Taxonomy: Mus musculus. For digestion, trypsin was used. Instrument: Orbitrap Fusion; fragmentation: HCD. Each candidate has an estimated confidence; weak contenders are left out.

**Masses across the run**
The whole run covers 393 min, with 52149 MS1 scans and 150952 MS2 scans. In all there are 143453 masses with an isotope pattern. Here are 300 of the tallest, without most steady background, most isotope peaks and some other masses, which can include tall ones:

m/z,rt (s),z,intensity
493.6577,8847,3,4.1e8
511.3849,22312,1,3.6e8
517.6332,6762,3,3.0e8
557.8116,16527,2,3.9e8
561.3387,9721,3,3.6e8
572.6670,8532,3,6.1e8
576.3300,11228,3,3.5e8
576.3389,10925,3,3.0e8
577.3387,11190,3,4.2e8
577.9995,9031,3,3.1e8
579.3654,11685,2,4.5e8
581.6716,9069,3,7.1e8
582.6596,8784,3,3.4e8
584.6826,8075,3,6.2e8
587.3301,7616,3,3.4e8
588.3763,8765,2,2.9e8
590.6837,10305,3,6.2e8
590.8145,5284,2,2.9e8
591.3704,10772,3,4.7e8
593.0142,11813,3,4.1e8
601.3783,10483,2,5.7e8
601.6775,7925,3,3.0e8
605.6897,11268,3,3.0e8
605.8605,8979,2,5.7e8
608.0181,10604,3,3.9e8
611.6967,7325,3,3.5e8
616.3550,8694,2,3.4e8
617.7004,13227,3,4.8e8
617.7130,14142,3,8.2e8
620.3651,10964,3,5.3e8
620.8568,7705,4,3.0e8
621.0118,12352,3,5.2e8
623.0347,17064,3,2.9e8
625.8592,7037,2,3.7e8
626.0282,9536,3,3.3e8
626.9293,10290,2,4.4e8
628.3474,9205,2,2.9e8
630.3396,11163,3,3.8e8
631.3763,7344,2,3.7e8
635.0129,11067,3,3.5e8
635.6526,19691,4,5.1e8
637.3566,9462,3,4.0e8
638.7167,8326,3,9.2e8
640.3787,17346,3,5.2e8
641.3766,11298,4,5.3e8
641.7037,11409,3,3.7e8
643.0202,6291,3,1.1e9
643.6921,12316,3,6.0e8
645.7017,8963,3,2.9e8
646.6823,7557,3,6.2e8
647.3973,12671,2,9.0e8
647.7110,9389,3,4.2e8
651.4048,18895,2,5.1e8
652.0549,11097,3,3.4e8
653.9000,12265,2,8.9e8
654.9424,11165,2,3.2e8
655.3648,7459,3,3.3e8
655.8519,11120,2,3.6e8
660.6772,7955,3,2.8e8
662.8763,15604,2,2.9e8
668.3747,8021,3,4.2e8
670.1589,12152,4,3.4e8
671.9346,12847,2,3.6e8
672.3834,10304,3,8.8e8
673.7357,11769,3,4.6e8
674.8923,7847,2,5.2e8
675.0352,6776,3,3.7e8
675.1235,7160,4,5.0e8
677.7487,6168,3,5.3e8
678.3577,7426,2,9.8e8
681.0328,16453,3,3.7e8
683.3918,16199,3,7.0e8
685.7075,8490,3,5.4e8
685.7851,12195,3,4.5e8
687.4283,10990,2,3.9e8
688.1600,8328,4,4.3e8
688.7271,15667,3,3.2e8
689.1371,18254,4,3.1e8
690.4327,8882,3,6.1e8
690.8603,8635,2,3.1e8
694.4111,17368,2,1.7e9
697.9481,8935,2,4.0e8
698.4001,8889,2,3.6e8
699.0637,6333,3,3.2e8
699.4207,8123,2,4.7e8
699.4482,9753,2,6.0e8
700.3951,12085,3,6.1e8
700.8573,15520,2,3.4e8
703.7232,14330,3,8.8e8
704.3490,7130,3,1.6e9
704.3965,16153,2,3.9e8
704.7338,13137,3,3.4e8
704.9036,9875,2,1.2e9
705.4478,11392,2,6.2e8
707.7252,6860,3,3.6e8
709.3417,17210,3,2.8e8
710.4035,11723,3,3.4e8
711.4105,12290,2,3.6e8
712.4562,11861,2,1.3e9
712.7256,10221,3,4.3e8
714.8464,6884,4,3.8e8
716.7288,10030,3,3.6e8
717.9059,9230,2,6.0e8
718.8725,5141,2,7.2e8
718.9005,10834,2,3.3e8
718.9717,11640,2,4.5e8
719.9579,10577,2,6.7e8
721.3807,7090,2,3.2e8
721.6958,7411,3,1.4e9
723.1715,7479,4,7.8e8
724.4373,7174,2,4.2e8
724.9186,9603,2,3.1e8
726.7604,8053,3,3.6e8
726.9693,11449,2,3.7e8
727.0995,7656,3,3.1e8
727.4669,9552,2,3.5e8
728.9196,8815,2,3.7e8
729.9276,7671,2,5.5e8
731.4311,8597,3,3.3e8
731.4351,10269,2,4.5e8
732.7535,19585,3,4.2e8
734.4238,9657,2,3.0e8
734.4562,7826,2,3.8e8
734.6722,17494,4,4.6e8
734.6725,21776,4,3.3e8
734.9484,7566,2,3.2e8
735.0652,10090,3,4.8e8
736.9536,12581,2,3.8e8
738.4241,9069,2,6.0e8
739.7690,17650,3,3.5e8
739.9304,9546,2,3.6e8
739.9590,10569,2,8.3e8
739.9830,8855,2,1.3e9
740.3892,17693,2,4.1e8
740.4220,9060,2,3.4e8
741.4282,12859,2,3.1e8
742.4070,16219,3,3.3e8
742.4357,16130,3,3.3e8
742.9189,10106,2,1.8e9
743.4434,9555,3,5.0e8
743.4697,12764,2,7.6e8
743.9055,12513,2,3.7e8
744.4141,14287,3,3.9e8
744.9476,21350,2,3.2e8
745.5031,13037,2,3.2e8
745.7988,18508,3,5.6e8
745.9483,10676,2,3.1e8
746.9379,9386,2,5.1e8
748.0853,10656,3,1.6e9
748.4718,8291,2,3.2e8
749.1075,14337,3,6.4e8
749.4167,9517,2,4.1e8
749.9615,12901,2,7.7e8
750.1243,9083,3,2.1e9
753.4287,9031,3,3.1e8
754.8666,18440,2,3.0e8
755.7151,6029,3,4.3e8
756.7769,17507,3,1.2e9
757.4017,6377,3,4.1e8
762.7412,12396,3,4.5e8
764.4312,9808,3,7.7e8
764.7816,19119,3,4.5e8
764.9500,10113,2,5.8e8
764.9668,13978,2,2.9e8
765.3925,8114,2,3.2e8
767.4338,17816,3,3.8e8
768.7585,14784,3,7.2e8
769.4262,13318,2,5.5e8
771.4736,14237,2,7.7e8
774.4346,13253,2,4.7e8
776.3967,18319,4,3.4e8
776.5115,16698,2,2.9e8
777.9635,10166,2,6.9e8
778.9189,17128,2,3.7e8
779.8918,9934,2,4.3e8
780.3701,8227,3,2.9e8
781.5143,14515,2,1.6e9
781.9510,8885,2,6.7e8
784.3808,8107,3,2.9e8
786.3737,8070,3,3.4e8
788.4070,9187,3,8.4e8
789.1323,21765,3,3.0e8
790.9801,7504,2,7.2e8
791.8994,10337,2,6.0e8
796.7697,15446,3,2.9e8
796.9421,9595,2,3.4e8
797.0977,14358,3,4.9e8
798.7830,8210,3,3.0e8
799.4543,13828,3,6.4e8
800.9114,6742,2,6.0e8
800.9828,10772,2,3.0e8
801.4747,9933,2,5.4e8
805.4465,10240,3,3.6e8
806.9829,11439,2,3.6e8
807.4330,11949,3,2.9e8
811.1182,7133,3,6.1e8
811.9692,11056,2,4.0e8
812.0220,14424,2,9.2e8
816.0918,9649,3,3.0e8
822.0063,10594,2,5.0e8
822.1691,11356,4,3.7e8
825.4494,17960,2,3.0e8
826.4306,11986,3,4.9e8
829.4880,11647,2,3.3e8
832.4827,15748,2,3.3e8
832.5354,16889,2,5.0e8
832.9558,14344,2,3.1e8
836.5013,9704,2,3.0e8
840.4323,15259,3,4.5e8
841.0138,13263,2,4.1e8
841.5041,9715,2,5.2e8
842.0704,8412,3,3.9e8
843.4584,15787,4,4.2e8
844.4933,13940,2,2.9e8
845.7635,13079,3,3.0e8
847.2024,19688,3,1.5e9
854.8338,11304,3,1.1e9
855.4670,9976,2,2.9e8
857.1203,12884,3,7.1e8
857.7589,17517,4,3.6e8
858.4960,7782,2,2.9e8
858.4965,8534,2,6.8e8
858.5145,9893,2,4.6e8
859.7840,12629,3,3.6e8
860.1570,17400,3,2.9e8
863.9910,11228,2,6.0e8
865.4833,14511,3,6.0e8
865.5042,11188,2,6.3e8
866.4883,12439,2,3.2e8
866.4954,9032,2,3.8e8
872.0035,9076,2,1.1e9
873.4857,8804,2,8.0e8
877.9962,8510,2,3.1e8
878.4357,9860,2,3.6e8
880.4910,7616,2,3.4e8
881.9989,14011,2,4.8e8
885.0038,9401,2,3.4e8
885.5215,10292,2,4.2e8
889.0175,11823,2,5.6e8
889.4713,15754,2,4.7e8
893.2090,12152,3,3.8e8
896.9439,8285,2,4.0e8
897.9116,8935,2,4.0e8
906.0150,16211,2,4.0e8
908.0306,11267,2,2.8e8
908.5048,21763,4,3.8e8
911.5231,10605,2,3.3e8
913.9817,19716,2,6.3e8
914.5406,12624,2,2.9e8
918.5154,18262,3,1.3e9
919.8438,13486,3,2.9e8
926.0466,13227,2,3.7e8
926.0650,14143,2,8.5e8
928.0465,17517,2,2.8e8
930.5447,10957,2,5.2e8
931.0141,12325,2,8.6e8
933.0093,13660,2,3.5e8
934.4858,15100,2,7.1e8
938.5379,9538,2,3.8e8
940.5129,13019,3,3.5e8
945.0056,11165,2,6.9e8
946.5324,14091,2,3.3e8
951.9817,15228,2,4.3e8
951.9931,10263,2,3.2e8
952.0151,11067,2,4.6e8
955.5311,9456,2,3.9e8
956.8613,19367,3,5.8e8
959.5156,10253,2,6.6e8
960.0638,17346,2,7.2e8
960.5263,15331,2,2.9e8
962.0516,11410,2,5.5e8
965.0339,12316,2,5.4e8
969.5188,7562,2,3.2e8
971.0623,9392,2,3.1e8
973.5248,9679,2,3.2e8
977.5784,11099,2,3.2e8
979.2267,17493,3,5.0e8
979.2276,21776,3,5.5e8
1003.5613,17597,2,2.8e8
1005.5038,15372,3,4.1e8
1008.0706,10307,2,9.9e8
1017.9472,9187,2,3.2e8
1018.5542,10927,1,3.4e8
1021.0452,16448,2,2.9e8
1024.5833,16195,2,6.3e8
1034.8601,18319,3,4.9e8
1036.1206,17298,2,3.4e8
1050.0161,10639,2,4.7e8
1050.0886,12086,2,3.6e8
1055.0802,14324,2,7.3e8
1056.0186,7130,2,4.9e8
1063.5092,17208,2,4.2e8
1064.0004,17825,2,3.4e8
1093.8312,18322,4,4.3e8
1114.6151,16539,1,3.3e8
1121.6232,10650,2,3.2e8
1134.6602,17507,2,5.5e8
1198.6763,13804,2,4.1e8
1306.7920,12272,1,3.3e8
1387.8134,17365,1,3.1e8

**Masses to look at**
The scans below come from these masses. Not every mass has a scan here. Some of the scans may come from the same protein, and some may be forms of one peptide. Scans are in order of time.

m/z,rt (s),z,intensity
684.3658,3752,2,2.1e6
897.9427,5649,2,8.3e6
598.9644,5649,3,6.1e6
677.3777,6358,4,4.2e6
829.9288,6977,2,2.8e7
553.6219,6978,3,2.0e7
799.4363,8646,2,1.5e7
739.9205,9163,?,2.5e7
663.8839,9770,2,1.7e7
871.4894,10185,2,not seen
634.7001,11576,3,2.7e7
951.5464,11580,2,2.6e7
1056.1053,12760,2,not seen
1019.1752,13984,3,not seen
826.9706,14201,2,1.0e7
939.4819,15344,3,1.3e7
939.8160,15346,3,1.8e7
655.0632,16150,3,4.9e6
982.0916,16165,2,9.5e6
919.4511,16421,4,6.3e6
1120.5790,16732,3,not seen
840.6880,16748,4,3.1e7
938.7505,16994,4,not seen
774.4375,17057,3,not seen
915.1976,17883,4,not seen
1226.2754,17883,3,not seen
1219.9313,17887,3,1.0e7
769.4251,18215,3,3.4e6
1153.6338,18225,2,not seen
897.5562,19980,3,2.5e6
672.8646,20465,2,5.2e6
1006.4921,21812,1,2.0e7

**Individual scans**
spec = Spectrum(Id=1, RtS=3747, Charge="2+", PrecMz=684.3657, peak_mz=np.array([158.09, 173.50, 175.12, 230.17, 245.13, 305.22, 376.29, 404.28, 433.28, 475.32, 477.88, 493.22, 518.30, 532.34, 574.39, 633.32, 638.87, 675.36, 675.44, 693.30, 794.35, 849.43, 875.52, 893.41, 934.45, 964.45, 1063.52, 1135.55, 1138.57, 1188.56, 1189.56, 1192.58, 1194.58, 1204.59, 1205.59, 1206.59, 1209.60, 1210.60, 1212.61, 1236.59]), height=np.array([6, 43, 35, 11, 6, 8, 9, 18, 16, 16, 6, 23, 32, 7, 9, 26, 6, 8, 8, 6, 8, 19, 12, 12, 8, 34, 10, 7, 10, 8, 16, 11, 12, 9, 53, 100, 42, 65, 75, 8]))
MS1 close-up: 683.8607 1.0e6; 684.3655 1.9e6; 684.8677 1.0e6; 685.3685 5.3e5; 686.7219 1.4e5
Rank 1: (tmtpro)-VAVTAEAC(cam)SR, probability 0.99
Matched peaks: 158.09 y_1-NH3, 175.12 y_1, 245.13 y_2-NH3, 305.22 tag ion, 376.29 a_1, 404.28 b_1, 475.32 b_2, 493.22 y_4, 574.39 b_3, 675.36 precursor-H2O++, 675.44 b_4, 693.30 y_6, 794.35 y_7, 875.52 b_6, 893.41 y_8, 964.45 y_9

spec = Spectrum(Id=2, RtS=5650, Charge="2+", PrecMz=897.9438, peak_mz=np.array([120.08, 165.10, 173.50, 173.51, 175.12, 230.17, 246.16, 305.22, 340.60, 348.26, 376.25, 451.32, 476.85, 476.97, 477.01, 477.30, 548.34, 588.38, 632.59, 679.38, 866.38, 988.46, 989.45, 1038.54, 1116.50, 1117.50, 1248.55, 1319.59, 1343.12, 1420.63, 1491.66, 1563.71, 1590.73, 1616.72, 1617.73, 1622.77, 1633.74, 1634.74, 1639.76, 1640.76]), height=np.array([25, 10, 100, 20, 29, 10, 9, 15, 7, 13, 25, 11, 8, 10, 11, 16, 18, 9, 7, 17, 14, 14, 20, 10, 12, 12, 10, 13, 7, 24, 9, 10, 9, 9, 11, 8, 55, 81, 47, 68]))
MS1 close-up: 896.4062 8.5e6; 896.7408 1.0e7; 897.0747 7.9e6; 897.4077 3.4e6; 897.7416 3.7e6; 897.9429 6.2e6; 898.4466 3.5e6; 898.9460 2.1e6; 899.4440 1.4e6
Rank 1: (tmtpro)-ATAMQSSGSFNYAR, probability 0.99
Matched peaks: 120.08 imm F, 175.12 y_1, 246.16 y_2, 305.22 tag ion, 348.26 a_1, 376.25 b_1, 477.30 b_2, 548.34 b_3, 679.38 b_4, 988.46 y_9, 1038.54 b_8, 1116.50 y_10, 1117.50 y_10 13C

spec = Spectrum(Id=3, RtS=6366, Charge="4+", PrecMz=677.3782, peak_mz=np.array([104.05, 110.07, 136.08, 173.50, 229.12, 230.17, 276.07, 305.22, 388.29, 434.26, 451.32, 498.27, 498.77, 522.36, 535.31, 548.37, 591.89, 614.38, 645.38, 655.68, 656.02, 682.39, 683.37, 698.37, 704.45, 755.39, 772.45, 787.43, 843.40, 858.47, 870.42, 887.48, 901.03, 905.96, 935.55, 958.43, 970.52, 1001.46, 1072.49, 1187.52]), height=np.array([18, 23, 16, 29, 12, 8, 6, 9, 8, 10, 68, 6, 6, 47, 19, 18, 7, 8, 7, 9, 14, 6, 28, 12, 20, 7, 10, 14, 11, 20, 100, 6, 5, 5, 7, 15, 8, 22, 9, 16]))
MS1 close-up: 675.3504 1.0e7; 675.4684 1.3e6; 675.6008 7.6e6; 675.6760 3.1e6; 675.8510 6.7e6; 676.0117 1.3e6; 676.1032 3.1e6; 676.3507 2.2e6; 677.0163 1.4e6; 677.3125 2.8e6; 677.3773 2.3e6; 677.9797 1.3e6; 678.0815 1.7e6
Rank 1: LDVYTQWHQQPQTTK(tmtpro)PK(tmtpro), probability 0.90
Matched peaks: 110.07 imm H, 136.08 imm Y, 229.12 b_2, 305.22 tag ion, 451.32 y_1, 548.37 y_2, 591.89 y_5++, 704.45 y_7++, 901.03 y_10++

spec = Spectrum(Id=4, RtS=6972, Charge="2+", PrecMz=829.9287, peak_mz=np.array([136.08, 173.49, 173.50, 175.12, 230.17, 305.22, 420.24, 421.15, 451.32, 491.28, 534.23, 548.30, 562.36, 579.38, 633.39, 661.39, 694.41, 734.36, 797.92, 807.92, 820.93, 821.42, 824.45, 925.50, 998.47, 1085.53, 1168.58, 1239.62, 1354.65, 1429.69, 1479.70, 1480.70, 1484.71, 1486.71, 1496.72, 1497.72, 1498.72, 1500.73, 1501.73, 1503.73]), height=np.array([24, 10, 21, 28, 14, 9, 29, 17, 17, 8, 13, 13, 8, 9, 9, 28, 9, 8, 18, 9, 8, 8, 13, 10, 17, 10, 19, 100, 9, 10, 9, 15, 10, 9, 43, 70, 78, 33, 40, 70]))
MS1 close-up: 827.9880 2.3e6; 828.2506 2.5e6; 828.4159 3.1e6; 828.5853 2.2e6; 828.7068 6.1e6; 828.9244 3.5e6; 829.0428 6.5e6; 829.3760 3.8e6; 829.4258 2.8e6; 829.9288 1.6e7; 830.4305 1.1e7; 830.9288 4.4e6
Rank 1: (tmtpro)-DAGIYTC(cam)IATNR, probability 0.99
Matched peaks: 136.08 imm Y, 175.12 y_1, 305.22 tag ion, 420.24 b_1, 491.28 b_2, 548.30 b_3, 633.39 a_4, 661.39 b_4, 734.36 y_6, 820.93 precursor-H2O++, 821.42 precursor-NH3++, 824.45 b_5, 925.50 b_6, 998.47 y_8, 1085.53 b_7, 1168.58 y_10, 1239.62 y_11

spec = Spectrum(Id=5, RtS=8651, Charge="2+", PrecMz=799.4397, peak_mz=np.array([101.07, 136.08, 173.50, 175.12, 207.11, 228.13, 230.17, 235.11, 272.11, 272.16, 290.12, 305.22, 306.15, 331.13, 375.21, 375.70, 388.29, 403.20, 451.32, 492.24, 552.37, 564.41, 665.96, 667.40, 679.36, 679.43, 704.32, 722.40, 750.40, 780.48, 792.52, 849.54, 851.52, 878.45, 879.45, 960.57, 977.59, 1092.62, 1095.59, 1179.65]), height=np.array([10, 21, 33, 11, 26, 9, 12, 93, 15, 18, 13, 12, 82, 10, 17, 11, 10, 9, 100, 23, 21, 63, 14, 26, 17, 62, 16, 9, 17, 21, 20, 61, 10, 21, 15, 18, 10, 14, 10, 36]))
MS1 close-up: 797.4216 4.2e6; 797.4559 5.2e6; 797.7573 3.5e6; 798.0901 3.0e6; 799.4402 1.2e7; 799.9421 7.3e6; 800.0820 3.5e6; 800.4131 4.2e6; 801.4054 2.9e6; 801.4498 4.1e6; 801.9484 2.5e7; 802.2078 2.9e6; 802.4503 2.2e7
Rank 1: YAALSDQGLDIK(tmtpro), probability 0.99
Matched peaks: 101.07 imm Q, 136.08 imm Y, 207.11 a_2, 235.11 b_2, 272.16 internal ALS, 305.22 tag ion, 306.15 b_3, 331.13 internal SDQ, 451.32 y_1, 564.41 y_2, 679.43 y_3, 792.52 y_4, 849.54 y_5, 960.57 y_6-NH3, 977.59 y_6, 1092.62 y_7, 1179.65 y_8

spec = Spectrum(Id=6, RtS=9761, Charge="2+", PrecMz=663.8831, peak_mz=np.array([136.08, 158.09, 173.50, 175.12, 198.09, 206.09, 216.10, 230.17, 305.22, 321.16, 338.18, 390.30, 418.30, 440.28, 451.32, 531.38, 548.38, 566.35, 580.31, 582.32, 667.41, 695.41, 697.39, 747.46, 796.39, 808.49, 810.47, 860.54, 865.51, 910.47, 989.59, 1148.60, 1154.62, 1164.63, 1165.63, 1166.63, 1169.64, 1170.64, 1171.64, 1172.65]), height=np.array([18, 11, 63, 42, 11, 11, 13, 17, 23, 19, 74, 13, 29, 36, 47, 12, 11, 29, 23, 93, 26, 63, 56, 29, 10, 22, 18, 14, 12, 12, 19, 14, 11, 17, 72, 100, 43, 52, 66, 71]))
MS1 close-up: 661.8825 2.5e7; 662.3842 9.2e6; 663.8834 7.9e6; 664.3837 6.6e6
Rank 1: (tmtpro)-LISEIEYR, probability 0.99
Matched peaks: 136.08 imm Y, 158.09 y_1-NH3, 175.12 y_1, 305.22 tag ion, 321.16 y_2-NH3, 338.18 y_2, 390.30 a_1, 418.30 b_1, 531.38 b_2, 580.31 y_4, 747.46 b_4, 796.39 y_6, 860.54 b_5, 989.59 b_6
Probable co-eluting peptide: (tmtpro)-YNILGTNTIMDK(tmtpro) (3+), giving 451.32 y_1, 566.35 y_2, 582.32 b_2, 695.41 b_3, 697.39 y_3, 808.49 b_4, 810.47 y_4, 865.51 b_5

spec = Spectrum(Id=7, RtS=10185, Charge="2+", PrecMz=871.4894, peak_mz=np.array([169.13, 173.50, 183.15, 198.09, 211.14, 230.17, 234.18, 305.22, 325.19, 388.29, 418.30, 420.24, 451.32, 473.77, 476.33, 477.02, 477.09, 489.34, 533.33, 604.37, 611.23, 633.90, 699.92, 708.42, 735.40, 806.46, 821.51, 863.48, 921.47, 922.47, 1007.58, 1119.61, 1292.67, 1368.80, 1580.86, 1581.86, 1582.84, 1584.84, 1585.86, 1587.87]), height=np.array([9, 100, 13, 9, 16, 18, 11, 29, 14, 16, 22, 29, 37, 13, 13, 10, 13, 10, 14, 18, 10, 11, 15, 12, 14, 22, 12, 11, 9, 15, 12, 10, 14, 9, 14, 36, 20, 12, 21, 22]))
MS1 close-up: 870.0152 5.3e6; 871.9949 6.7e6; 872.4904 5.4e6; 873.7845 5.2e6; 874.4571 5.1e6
Rank 1: (tmtpro)-DLAMADLEQK(tmtpro), probability 0.99
Matched peaks: 305.22 tag ion, 420.24 b_1, 451.32 y_1, 533.33 b_2, 604.37 b_3, 708.42 y_3, 735.40 b_4, 821.51 y_4, 921.47 b_6, 1007.58 y_6

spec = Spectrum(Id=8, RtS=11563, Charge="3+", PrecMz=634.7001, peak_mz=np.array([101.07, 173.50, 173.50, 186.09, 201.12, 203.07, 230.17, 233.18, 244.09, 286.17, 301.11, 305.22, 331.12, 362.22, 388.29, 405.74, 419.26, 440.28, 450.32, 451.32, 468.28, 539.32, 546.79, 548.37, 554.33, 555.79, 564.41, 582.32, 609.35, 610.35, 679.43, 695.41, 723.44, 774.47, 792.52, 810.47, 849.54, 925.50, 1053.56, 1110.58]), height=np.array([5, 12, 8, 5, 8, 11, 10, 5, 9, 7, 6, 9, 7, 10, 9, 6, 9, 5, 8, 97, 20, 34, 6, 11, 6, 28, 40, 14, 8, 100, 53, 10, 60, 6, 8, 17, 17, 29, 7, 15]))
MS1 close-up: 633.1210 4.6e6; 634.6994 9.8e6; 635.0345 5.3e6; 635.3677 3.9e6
Against scan 5, the neutral mass is about 304.21 Da heavier. Recurring here: scan 5's y_1, y_2, y_3, y_4 and y_5. Moved by the same mass: scan 5's b_2 to 539.32, b_3 to 610.35.
Rank 1: (tmtpro)-YAALSDQGLDIK(tmtpro), probability 0.99
Matched peaks: 101.07 imm Q, 186.09 internal QG, 201.12 internal LS, 203.07 internal SD, 244.09 internal DQ, 301.11 internal DQG, 305.22 tag ion, 331.12 internal SDQ, 440.28 a_1, 451.32 y_1, 468.28 b_1, 539.32 b_2, 564.41 y_2, 610.35 b_3, 679.43 y_3, 723.44 b_4, 792.52 y_4, 810.47 b_5, 849.54 y_5, 925.50 b_6, 1053.56 b_7, 1110.58 b_8

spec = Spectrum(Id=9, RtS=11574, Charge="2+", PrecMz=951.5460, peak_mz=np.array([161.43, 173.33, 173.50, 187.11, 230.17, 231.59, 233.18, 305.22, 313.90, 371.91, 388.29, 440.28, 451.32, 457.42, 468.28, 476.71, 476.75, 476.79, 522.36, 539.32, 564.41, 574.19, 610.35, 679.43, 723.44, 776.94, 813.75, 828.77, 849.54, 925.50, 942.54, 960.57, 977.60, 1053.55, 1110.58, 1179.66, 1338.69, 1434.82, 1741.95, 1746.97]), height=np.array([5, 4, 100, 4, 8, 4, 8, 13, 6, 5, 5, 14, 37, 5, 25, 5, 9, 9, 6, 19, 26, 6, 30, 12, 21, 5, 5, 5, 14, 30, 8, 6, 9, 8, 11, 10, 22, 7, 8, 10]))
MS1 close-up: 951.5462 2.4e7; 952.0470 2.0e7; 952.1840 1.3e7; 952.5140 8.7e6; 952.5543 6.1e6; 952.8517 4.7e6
Same neutral mass as scan 8, in a different charge state and at about the same time. The peaks in common include that scan's b_4, b_6, b_7, b_8, y_1, y_2, y_3 and y_5.
Rank 1: (tmtpro)-YAALSDQGLDIK(tmtpro), probability 0.99
Matched peaks: 305.22 tag ion, 440.28 a_1, 451.32 y_1, 468.28 b_1, 539.32 b_2, 564.41 y_2, 610.35 b_3, 679.43 y_3, 723.44 b_4, 849.54 y_5, 925.50 b_6, 942.54 precursor-H2O++, 960.57 y_6-NH3, 977.60 y_6, 1053.55 b_7, 1110.58 b_8, 1179.66 y_8, 1338.69 b_10, 1434.82 y_11

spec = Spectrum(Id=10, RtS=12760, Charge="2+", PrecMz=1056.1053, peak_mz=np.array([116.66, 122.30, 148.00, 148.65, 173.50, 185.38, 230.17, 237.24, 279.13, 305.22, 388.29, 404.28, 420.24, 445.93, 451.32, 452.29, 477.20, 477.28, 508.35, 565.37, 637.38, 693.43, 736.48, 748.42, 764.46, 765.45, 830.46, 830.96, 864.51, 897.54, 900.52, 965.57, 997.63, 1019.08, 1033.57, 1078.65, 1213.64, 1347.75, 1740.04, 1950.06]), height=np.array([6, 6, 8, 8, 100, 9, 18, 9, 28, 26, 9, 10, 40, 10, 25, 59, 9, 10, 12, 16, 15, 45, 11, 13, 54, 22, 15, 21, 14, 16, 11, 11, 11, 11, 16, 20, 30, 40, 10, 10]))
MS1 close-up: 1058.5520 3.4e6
Rank 1: (tmtpro)-FLQAPGDLTVQEGK(tmtpro), probability 0.99
Matched peaks: 305.22 tag ion, 451.32 y_1, 452.29 b_1, 508.35 y_2, 565.37 b_2, 637.38 y_3, 693.43 b_3, 748.42 y_4-NH3, 764.46 b_4, 765.45 y_4, 864.51 y_5, 965.57 y_6, 1033.57 b_7, 1078.65 y_7, 1347.75 y_10

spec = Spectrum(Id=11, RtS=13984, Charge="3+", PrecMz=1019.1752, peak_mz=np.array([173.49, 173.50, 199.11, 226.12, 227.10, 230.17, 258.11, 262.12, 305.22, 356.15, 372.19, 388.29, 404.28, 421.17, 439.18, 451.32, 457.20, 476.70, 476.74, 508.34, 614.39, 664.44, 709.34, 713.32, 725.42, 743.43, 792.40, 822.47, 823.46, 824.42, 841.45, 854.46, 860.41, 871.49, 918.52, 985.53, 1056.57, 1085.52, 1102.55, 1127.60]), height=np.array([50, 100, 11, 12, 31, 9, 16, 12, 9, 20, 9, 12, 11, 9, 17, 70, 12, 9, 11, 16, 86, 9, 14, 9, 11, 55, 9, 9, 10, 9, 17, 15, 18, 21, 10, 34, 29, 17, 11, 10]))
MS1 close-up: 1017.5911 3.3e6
Rank 1: LLGADSANVFNIQEPEETAANQEYK(tmtpro), probability 0.90
Matched peaks: 199.11 internal EP-CO, 227.10 internal EP, 258.11 internal QE, 262.12 internal FN, 305.22 tag ion, 356.15 internal EPE, 372.19 internal SANV, 421.17 internal QEY, 451.32 y_1, 457.20 internal PEET, 614.39 y_2, 725.42 y_3-H2O, 743.43 y_3, 792.40 y_11++, 824.42 b_9-NH3, 841.45 b_9, 854.46 y_4-NH3, 871.49 y_4, 985.53 y_5, 1056.57 y_6, 1085.52 b_11-NH3, 1102.55 b_11, 1127.60 y_7

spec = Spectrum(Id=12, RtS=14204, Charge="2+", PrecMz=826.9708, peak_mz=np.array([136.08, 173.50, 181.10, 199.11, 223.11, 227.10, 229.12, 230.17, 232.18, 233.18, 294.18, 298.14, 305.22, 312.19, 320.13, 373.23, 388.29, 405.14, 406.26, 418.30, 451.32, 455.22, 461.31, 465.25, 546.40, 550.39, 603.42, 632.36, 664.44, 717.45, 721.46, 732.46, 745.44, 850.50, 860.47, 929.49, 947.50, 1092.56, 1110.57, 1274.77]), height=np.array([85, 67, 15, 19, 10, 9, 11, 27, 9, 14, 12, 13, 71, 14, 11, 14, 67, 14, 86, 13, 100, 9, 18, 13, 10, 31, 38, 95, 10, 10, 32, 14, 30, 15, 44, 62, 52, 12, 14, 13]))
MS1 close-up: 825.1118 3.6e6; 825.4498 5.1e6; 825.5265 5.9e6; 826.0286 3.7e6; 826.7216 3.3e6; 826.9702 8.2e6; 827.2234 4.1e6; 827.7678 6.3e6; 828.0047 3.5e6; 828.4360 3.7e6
Rank 1: TTSVSLTIGSSAPK(tmtpro), probability 0.20 / (tmtpro)-TVGEEGEPVK(tmtpro), probability 0.05
The fragments do not clearly separate these candidates.
Matched peaks (best match): 305.22 tag ion, 451.32 y_1, 850.50 y_6, 860.47 b_9, 929.49 b_10-H2O, 947.50 b_10

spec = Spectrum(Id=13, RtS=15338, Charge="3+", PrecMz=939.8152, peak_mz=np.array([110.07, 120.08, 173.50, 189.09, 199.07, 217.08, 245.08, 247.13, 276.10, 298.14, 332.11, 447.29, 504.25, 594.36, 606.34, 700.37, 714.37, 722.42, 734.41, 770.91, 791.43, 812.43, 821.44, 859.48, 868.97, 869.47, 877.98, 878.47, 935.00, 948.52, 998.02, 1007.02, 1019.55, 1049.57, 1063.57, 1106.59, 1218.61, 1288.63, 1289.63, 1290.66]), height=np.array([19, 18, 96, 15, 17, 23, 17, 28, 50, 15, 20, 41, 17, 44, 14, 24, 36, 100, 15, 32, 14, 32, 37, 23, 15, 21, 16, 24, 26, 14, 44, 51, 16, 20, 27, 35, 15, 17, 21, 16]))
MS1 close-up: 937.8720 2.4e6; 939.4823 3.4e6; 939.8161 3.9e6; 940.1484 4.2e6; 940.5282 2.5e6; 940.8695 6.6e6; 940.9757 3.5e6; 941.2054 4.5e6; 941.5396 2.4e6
Rank 1: (tmtpro)-AAFQPEASPSHLTLNSGLVESEDL selected as M+1, probability 0.99
Matched peaks: 110.07 imm H, 120.08 imm F, 189.09 internal ES-CO, 199.07 internal ES-H2O, 217.08 internal ES, 245.08 internal ED, 247.13 y_2, 298.14 internal PEA, 332.11 internal SED, 447.29 b_2, 594.36 b_3, 714.37 b_11++, 722.42 b_4, 770.91 b_12++, 812.43 b_13-H2O++, 821.44 b_13++, 868.97 b_14-H2O++, 869.47 b_14-NH3++, 877.98 b_14++, 935.00 b_15++, 948.52 b_6, 998.02 b_17-H2O++, 1007.02 b_17++, 1019.55 b_7, 1063.57 b_18++, 1106.59 b_8, 1290.66 b_10

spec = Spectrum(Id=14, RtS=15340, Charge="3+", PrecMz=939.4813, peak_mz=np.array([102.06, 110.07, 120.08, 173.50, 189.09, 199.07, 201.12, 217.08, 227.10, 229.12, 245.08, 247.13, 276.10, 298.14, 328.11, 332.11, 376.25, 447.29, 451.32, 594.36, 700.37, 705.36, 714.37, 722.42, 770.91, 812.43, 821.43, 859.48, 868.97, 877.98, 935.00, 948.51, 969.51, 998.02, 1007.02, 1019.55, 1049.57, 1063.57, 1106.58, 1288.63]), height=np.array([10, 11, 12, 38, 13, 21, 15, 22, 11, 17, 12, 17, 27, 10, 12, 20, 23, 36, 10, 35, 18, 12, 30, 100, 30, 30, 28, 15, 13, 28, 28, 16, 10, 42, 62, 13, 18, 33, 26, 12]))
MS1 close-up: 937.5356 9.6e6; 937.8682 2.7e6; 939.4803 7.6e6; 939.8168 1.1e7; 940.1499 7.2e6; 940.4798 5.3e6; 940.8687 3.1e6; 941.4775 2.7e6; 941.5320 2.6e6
Rank 1: (tmtpro)-AAFQPEASPSHLTLNSGLVESEDL, probability 0.99
Matched peaks: 102.06 imm E, 110.07 imm H, 120.08 imm F, 189.09 internal ES-CO, 199.07 internal ES-H2O, 217.08 internal ES, 227.10 internal PE, 229.12 y_2-H2O, 245.08 internal ED, 247.13 y_2, 298.14 internal PEA, 332.11 internal SED, 376.25 b_1, 447.29 b_2, 594.36 b_3, 705.36 b_11-H2O++, 714.37 b_11++, 722.42 b_4, 770.91 b_12++, 812.43 b_13-H2O++, 821.43 b_13++, 868.97 b_14-H2O++, 877.98 b_14++, 935.00 b_15++, 948.51 b_6, 969.51 b_16-H2O++, 998.02 b_17-H2O++, 1007.02 b_17++, 1019.55 b_7, 1063.57 b_18++, 1106.58 b_8

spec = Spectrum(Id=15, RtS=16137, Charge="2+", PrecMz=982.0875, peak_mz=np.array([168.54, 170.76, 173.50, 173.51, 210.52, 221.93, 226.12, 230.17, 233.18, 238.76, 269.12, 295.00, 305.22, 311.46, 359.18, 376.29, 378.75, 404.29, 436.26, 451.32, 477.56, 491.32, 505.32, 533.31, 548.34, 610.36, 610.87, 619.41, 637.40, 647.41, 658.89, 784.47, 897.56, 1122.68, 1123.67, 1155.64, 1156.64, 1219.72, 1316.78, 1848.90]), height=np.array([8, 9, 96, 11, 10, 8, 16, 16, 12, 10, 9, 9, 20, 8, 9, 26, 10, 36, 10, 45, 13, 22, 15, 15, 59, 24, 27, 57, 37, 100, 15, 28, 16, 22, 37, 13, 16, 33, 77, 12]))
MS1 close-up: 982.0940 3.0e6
Rank 1: (tmtpro)-VSGVPPPQIFWK(tmtpro), probability 0.99
Matched peaks: 226.12 internal PQ, 305.22 tag ion, 376.29 a_1, 404.29 b_1, 436.26 internal PPQI, 451.32 y_1, 491.32 b_2, 533.31 internal PPPQI, 548.34 b_3, 610.36 y_7++, 610.87 y_7++ 13C, 619.41 a_4, 637.40 y_2, 647.41 b_4, 658.89 y_8++, 784.47 y_3, 897.56 y_4, 1122.68 y_6, 1219.72 y_7, 1316.78 y_8

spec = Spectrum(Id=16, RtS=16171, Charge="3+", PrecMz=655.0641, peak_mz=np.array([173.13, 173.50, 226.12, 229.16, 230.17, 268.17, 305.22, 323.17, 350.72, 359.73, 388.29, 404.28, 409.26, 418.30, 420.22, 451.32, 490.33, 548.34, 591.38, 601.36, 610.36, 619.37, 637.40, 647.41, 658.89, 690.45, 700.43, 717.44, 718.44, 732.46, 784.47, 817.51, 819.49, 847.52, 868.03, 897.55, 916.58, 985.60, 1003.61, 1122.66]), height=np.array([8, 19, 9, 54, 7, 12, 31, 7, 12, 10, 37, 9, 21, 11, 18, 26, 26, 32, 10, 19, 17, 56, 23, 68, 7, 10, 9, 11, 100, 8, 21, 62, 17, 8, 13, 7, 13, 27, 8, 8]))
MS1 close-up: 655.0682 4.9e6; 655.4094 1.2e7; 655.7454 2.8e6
Same neutral mass as scan 15, in a different charge state. Recurring here: scan 15's b_4, y_1, y_2, y_3, y_4, y_6, y_7++ and y_8++.
Rank 1: (tmtpro)-VSGVPPPQIFWK(tmtpro), probability 0.99
Matched peaks: 305.22 tag ion, 323.17 internal PPQ, 404.28 b_1, 420.22 internal PPPQ, 451.32 y_1, 548.34 b_3, 610.36 y_7++, 637.40 y_2, 647.41 b_4, 658.89 y_8++, 784.47 y_3, 897.55 y_4, 1122.66 y_6
Probable co-eluting peptide: (tmtpro)-LGGSVVVSLEGK(tmtpro)PL (3+), giving 229.16 y_2, 619.37 b_4, 718.44 b_5, 817.51 b_6, 847.52 y_5, 916.58 b_7, 1003.61 b_8

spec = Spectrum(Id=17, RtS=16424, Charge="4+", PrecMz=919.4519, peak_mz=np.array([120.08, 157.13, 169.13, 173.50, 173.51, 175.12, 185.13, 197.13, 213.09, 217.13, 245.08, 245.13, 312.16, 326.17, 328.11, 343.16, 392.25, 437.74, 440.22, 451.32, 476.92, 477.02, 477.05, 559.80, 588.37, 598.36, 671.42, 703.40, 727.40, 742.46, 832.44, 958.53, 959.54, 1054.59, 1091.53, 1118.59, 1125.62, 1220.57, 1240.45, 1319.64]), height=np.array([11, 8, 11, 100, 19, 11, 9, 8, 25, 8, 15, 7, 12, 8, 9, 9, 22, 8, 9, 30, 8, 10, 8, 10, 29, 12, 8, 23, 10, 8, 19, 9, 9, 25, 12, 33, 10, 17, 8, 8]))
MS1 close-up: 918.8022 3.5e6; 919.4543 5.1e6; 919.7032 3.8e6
Rank 1: (tmtpro)-SPVDESGDEVQDPDVPVENATAPFFEM(ox)K(tmtpro) selected as M+1, probability 0.85
Matched peaks: 120.08 imm F, 312.16 internal PVD, 326.17 internal PVE, 343.16 internal VQD, 392.25 b_1, 437.74 y_4++, 440.22 internal VQDP, 451.32 y_1, 559.80 y_6++, 588.37 b_3, 598.36 y_2, 703.40 b_4, 727.40 y_3, 832.44 b_5, 1054.59 y_6-CH4SO, 1091.53 b_8, 1118.59 y_6, 1220.57 b_9, 1319.64 b_10

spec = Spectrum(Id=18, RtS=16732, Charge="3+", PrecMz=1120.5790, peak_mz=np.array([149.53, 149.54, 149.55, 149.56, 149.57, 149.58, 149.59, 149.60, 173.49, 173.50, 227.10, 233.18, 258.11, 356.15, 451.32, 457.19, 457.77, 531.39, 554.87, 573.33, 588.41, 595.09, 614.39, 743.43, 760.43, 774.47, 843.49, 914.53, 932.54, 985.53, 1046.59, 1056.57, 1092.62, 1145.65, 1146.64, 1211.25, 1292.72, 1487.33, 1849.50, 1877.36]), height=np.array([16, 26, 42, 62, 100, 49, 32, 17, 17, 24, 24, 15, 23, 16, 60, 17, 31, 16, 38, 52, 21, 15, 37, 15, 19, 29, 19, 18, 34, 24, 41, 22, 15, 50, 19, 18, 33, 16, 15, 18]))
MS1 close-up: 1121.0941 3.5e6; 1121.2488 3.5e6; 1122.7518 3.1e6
Against scan 11, this peptide measures about 304.21 Da heavier. Recurring here: that scan's y_1, y_2, y_3, y_5 and y_6. Shifted by that mass: that scan's b_9 to 1145.65.
Rank 1: (tmtpro)-LLGADSANVFNIQEPEETAANQEYK(tmtpro), probability 0.99
Matched peaks: 356.15 internal EPE, 451.32 y_1, 457.19 internal PEET, 531.39 b_2, 588.41 b_3, 614.39 y_2, 743.43 y_3, 774.47 b_5, 843.49 b_6-H2O, 914.53 b_7-H2O, 932.54 b_7, 985.53 y_5, 1046.59 b_8, 1056.57 y_6, 1145.65 b_9, 1292.72 b_10

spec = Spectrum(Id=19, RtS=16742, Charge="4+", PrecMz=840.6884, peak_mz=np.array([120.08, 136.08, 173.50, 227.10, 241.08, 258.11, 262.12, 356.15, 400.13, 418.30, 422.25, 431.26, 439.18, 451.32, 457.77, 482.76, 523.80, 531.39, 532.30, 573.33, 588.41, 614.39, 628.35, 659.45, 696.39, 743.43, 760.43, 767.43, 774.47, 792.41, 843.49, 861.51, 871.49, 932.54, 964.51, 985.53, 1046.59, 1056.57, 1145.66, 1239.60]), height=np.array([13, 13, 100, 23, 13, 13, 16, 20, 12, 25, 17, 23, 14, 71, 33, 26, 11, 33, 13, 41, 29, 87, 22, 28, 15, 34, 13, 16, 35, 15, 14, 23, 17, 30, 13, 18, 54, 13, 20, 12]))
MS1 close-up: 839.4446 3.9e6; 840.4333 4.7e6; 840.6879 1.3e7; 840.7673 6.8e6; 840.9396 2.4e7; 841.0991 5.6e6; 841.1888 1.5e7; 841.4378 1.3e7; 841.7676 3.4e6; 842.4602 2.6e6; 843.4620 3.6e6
The same neutral mass as scan 18, at another charge and at about the same time. Recurring here: that scan's b_7, b_8, b_9, y_1, y_2, y_3, y_5 and y_6.
Rank 1: (tmtpro)-LLGADSANVFNIQEPEETAANQEYK(tmtpro), probability 0.99
Matched peaks: 120.08 imm F, 136.08 imm Y, 227.10 internal EP, 258.11 internal QE, 262.12 internal FN, 356.15 internal EPE, 418.30 b_1, 451.32 y_1, 531.39 b_2, 588.41 b_3, 614.39 y_2, 659.45 b_4, 743.43 y_3, 774.47 b_5, 792.41 y_11++, 843.49 b_6-H2O, 861.51 b_6, 871.49 y_4, 932.54 b_7, 985.53 y_5, 1046.59 b_8, 1056.57 y_6, 1145.66 b_9

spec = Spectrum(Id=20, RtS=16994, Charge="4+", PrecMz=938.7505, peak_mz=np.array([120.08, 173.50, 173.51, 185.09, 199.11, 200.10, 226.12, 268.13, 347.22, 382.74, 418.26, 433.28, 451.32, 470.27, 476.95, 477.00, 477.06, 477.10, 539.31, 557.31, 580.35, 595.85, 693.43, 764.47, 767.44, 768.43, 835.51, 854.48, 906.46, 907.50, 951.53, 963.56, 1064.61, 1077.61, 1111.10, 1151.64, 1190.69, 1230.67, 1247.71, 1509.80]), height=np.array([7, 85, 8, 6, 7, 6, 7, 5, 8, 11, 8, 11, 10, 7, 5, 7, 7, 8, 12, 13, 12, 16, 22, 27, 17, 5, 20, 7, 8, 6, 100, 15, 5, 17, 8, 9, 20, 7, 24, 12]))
Rank 1: (tmtpro)-QFIAAQNLGPASGLPTPTSSPSSSSLPSPLSPTPR, probability 0.99
Matched peaks: 120.08 imm F, 185.09 internal SP, 199.11 internal PT, 200.10 internal AQ, 226.12 internal GPA, 433.28 b_1, 470.27 y_4, 557.31 y_5, 580.35 b_2, 693.43 b_3, 764.47 b_4, 767.44 y_7, 835.51 b_5, 854.48 y_8, 951.53 y_9, 963.56 b_6, 1064.61 y_10, 1077.61 b_7, 1151.64 y_11, 1190.69 b_8, 1230.67 b_9-NH3, 1247.71 b_9, 1509.80 y_15

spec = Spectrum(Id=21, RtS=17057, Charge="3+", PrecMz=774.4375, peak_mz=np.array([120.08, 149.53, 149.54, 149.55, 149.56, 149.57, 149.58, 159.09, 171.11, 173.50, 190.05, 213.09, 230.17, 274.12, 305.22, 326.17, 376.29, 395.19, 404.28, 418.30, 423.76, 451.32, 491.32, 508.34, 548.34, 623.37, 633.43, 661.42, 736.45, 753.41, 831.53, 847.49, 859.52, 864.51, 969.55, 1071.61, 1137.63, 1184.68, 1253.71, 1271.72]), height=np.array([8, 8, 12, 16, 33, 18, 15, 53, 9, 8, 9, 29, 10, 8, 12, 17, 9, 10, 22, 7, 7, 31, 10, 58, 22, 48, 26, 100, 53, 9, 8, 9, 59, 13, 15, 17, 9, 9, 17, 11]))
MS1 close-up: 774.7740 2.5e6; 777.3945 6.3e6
Rank 1: (tmtpro)-VSGLPTPDLSWQLDGK(tmtpro), probability 0.99
Matched peaks: 159.09 imm W, 171.11 internal GL, 213.09 internal PD, 274.12 internal SW, 305.22 tag ion, 326.17 internal PDL, 376.29 a_1, 404.28 b_1, 423.76 y_5-H2O++, 451.32 y_1, 491.32 b_2, 508.34 y_2, 548.34 b_3, 623.37 y_3, 633.43 a_4, 661.42 b_4, 736.45 y_4, 831.53 a_6, 847.49 y_5-NH3, 859.52 b_6, 864.51 y_5, 1071.61 b_8, 1137.63 y_7, 1184.68 b_9, 1253.71 b_10-H2O, 1271.72 b_10

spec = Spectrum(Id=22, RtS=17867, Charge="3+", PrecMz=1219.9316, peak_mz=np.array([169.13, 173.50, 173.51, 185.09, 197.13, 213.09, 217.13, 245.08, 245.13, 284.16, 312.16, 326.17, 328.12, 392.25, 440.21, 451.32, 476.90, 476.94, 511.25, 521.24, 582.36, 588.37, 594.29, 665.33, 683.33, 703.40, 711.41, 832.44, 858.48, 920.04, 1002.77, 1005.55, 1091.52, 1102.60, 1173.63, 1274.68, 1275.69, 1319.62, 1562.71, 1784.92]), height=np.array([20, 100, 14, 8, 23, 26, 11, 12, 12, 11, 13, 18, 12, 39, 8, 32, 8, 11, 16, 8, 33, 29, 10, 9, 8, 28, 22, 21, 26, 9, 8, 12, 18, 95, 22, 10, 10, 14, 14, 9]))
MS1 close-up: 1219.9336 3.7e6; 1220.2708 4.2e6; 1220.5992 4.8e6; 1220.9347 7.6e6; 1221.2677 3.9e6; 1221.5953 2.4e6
Rank 1: (tmtpro)-SPVDESGDEVQDPDVPVENATAPFFEMK(tmtpro), probability 0.99
Matched peaks: 169.13 internal PV-CO, 185.09 internal DP-CO, 197.13 internal PV, 213.09 internal DP, 217.13 internal PF-CO, 245.08 internal DE, 245.13 internal PF, 312.16 internal PVD, 326.17 internal PVE, 328.12 internal DPD, 392.25 b_1, 440.21 internal VQDP, 451.32 y_1, 511.25 internal PVENA, 521.24 internal PFFE, 582.36 y_2, 588.37 b_3, 703.40 b_4, 711.41 y_3, 832.44 b_5, 858.48 y_4, 1005.55 y_5, 1091.52 b_8, 1102.60 y_6, 1173.63 y_7, 1274.68 y_8, 1275.69 y_8 13C, 1319.62 b_10, 1562.71 b_12, 1784.92 y_13

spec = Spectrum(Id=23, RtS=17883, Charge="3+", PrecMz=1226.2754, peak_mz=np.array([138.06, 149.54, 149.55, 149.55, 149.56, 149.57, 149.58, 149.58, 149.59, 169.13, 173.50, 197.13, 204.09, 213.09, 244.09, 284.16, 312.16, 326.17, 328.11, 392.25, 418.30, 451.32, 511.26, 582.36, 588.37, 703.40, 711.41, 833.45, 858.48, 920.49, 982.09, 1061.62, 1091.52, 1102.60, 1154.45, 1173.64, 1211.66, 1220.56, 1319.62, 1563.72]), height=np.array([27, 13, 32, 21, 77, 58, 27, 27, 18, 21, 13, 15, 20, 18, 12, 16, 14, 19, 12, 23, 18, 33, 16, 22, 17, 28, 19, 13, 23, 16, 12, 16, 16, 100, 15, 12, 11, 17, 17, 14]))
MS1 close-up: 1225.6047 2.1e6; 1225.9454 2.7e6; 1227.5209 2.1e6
Rank 1: (tmtpro)-SPVDESGDEVQDP(ox)DVPVENATAPFFEMK(tmtpro) selected as M+3, probability 0.40 / (tmtpro)-SPVDESGDEVQDPDVP(ox)VENATAPFFEMK(tmtpro) selected as M+3, probability 0.40
These differ only in where the modification sits.
Matched peaks (best match): 312.16 internal PVD, 326.17 internal PVE, 392.25 b_1, 451.32 y_1, 511.26 internal PVENA, 582.36 y_2, 588.37 b_3, 703.40 b_4, 711.41 y_3, 858.48 y_4, 1091.52 b_8, 1102.60 y_6, 1173.64 y_7, 1220.56 b_9, 1319.62 b_10

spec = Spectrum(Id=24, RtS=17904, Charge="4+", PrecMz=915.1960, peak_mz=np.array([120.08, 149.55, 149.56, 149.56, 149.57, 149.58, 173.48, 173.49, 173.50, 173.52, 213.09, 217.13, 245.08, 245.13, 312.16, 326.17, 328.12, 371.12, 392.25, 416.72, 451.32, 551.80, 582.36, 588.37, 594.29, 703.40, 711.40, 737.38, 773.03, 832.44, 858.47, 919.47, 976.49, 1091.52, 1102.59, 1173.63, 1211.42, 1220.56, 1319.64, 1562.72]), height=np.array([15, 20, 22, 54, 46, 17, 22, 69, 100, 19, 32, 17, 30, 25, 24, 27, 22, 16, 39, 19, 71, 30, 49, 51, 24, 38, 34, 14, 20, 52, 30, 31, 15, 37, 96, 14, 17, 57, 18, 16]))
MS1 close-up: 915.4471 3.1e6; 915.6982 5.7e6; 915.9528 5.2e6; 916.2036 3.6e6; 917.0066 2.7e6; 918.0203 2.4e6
Same neutral mass as scan 22, at another charge. Recurring here: scan 22's b_10, b_12, y_1, y_2, y_3, y_4, y_6 and y_7.
Rank 1: (tmtpro)-SPVDESGDEVQDPDVPVENATAPFFEMK(tmtpro), probability 0.90
Matched peaks: 120.08 imm F, 213.09 internal DP, 217.13 internal PF-CO, 245.08 internal DE, 245.13 internal PF, 312.16 internal PVD, 326.17 internal PVE, 328.12 internal DPD, 392.25 b_1, 451.32 y_1, 551.80 y_6++, 582.36 y_2, 588.37 b_3, 703.40 b_4, 711.40 y_3, 832.44 b_5, 858.47 y_4, 919.47 b_6, 976.49 b_7, 1091.52 b_8, 1102.59 y_6, 1173.63 y_7, 1220.56 b_9, 1319.64 b_10, 1562.72 b_12

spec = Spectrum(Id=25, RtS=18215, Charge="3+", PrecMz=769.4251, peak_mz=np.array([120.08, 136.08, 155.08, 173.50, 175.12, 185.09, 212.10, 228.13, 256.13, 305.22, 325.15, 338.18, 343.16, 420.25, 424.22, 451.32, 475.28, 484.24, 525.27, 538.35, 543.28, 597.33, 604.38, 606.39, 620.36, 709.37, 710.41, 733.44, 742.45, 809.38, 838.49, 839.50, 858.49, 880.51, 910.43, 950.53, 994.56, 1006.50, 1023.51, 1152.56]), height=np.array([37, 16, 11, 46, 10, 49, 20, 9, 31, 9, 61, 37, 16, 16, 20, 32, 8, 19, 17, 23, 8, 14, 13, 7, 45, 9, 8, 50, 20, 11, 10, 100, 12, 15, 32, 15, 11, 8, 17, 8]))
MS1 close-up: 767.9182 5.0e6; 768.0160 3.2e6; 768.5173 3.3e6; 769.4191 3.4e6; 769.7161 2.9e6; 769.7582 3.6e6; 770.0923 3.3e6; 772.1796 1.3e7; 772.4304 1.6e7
Rank 1: (ac)-AAASVTSPGSLELLQPGFSK(tmtpro), probability 0.90
Matched peaks: 120.08 imm F, 155.08 internal PG, 185.09 b_2, 228.13 a_3, 256.13 b_3, 305.22 tag ion, 325.15 b_4-H2O, 343.16 b_4, 420.25 y_5++, 424.22 b_5-H2O, 451.32 y_1, 475.28 y_6-H2O++, 484.24 internal PGSLE, 525.27 b_6-H2O, 538.35 y_2, 543.28 b_6, 597.33 internal PGSLEL, 742.45 y_4, 839.50 y_5, 950.53 y_6-NH3
Probable co-eluting peptide: (tmtpro)-SLDLFNC(cam)EITNLEDYR (3+), giving 175.12 y_1, 338.18 y_2, 620.36 b_3, 733.44 b_4, 809.38 y_6, 880.51 b_5, 910.43 y_7, 994.56 b_6, 1023.51 y_8, 1152.56 y_9

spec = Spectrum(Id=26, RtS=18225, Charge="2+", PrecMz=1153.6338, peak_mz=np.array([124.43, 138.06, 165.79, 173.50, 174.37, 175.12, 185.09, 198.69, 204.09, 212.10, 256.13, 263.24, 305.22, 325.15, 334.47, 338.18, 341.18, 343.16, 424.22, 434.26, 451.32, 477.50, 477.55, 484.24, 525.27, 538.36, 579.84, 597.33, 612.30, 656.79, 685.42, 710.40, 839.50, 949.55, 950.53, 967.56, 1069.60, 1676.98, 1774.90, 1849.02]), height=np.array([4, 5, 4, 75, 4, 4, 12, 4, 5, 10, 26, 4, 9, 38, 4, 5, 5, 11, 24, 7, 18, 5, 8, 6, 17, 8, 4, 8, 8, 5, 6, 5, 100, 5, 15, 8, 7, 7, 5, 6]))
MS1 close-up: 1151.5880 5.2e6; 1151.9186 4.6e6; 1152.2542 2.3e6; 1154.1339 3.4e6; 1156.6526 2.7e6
Same neutral mass as scan 25, in a different charge state and at about the same time. Recurring here: that scan's b_2, b_3, b_4, y_1, y_2 and y_5.
Rank 1: (ac)-AAASVTSPGSLELLQPGFSK(tmtpro), probability 0.90
Matched peaks: 185.09 b_2, 256.13 b_3, 305.22 tag ion, 325.15 b_4-H2O, 343.16 b_4, 424.22 b_5-H2O, 451.32 y_1, 484.24 internal PGSLE, 525.27 b_6-H2O, 538.36 y_2, 597.33 internal PGSLEL, 612.30 b_7-H2O, 685.42 y_3, 839.50 y_5, 949.55 y_6-H2O, 950.53 y_6-NH3, 967.56 y_6, 1676.98 y_13

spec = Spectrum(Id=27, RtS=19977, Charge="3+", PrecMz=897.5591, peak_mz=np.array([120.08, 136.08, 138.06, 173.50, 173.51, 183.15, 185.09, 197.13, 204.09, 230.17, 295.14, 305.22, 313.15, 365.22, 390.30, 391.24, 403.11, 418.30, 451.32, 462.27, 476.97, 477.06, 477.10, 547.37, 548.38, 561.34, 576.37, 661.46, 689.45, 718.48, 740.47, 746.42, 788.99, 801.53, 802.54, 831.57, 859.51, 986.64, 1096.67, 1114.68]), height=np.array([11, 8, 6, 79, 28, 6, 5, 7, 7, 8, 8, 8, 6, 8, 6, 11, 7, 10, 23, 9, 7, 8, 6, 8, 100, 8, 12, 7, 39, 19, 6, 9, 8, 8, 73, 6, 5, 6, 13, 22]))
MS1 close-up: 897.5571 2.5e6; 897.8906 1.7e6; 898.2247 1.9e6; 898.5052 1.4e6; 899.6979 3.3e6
Rank 1: (tmtpro)-LSALLPSQPPPVAVNALGLPK(tmtpro), probability 0.99
Matched peaks: 185.09 internal PS, 197.13 internal PV, 295.14 internal PSQ-H2O, 305.22 tag ion, 313.15 internal PSQ, 365.22 internal PPVA, 390.30 a_1, 391.24 internal PPPV, 418.30 b_1, 451.32 y_1, 462.27 internal PPPVA, 548.38 y_2, 561.34 internal PPPVAV, 576.37 b_3, 661.46 y_3, 689.45 b_4, 718.48 y_4, 740.47 y_12++, 788.99 y_13++, 802.54 b_5, 831.57 y_5, 1096.67 b_8-H2O, 1114.68 b_8

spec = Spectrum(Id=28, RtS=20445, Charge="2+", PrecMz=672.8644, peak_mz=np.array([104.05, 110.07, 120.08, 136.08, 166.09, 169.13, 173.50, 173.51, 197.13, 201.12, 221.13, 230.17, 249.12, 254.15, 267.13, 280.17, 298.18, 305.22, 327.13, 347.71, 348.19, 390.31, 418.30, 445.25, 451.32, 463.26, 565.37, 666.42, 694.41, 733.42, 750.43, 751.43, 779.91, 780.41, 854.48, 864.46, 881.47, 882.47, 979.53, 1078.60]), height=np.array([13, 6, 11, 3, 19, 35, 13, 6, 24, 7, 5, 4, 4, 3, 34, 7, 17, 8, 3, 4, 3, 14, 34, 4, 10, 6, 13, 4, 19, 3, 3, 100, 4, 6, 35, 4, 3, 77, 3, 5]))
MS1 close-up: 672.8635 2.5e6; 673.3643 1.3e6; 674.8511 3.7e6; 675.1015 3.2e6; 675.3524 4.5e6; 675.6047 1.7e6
Rank 1: (tmtpro)-IFEGMPVTF, probability 0.99
Matched peaks: 104.05 imm M, 120.08 imm F, 166.09 y_1, 169.13 internal PV-CO, 197.13 internal PV, 201.12 internal VT, 249.12 y_2-H2O, 267.13 y_2, 280.17 internal PVT-H2O, 298.18 internal PVT, 305.22 tag ion, 348.19 y_3-H2O, 390.31 a_1, 418.30 b_1, 445.25 y_4-H2O, 463.26 y_4, 565.37 b_2, 666.42 a_3, 694.41 b_3, 733.42 b_4-H2O, 751.43 b_4, 854.48 a_5, 864.46 b_5-H2O, 882.47 b_5, 979.53 b_6, 1078.60 b_7

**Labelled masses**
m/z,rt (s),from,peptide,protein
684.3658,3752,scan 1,(tmtpro)-VAVTAEAC(cam)SR,Traf2
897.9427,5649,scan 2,(tmtpro)-ATAMQSSGSFNYAR,Palld
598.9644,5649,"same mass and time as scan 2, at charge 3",(tmtpro)-ATAMQSSGSFNYAR,Palld
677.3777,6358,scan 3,LDVYTQWHQQPQTTK(tmtpro)PK(tmtpro),Palld
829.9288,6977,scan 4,(tmtpro)-DAGIYTC(cam)IATNR,Palld
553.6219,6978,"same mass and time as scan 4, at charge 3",(tmtpro)-DAGIYTC(cam)IATNR,Palld
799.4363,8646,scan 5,YAALSDQGLDIK(tmtpro),Palld
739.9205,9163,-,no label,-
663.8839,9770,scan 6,(tmtpro)-LISEIEYR,Palld
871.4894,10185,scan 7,(tmtpro)-DLAMADLEQK(tmtpro),Traf2
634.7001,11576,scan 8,(tmtpro)-YAALSDQGLDIK(tmtpro),Palld
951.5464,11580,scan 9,(tmtpro)-YAALSDQGLDIK(tmtpro),Palld
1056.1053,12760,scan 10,(tmtpro)-FLQAPGDLTVQEGK(tmtpro),Palld
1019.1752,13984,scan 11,LLGADSANVFNIQEPEETAANQEYK(tmtpro),a variant or close relative of Palld
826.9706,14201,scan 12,TTSVSLTIGSSAPK(tmtpro) (only a guess),"Palld, if the peptide is right"
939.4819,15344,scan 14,(tmtpro)-AAFQPEASPSHLTLNSGLVESEDL,Palld
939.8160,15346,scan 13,(tmtpro)-AAFQPEASPSHLTLNSGLVESEDL selected as M+1,Palld
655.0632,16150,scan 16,(tmtpro)-VSGVPPPQIFWK(tmtpro),Palld
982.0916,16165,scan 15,(tmtpro)-VSGVPPPQIFWK(tmtpro),Palld
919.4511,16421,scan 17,(tmtpro)-SPVDESGDEVQDPDVPVENATAPFFEM(ox)K(tmtpro) selected as M+1,Palld
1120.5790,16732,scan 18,(tmtpro)-LLGADSANVFNIQEPEETAANQEYK(tmtpro),a variant or close relative of Palld
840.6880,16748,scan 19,(tmtpro)-LLGADSANVFNIQEPEETAANQEYK(tmtpro),a variant or close relative of Palld
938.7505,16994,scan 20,(tmtpro)-QFIAAQNLGPASGLPTPTSSPSSSSLPSPLSPTPR,Palld
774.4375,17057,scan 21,(tmtpro)-VSGLPTPDLSWQLDGK(tmtpro),Palld
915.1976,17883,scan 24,(tmtpro)-SPVDESGDEVQDPDVPVENATAPFFEMK(tmtpro),Palld
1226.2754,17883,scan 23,(tmtpro)-SPVDESGDEVQDP(ox)DVPVENATAPFFEMK(tmtpro) selected as M+3 (site uncertain),Palld
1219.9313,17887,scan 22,(tmtpro)-SPVDESGDEVQDPDVPVENATAPFFEMK(tmtpro),Palld
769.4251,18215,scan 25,(ac)-AAASVTSPGSLELLQPGFSK(tmtpro),Traf2
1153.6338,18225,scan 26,(ac)-AAASVTSPGSLELLQPGFSK(tmtpro),Traf2
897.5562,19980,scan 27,(tmtpro)-LSALLPSQPPPVAVNALGLPK(tmtpro),Palld
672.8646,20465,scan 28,(tmtpro)-IFEGMPVTF,Palld
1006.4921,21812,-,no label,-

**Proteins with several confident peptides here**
- Scans 1, 7, 25 and 26: 3 peptides of TNF receptor-associated factor 2 (Traf2, P39429). These scans cover residues 2-21, 296-305 and 332-341 of its 501 residues.
- Scans 2, 3, 4, 5, 6, 8, 9, 10, 11, 13, 14, 15, 16, 17, 18, 19, 20, 21, 22, 23, 24, 27 and 28: 14 peptides of Palladin (Palld, Q9ET54) or of its close relatives. Scan 12 may belong here too.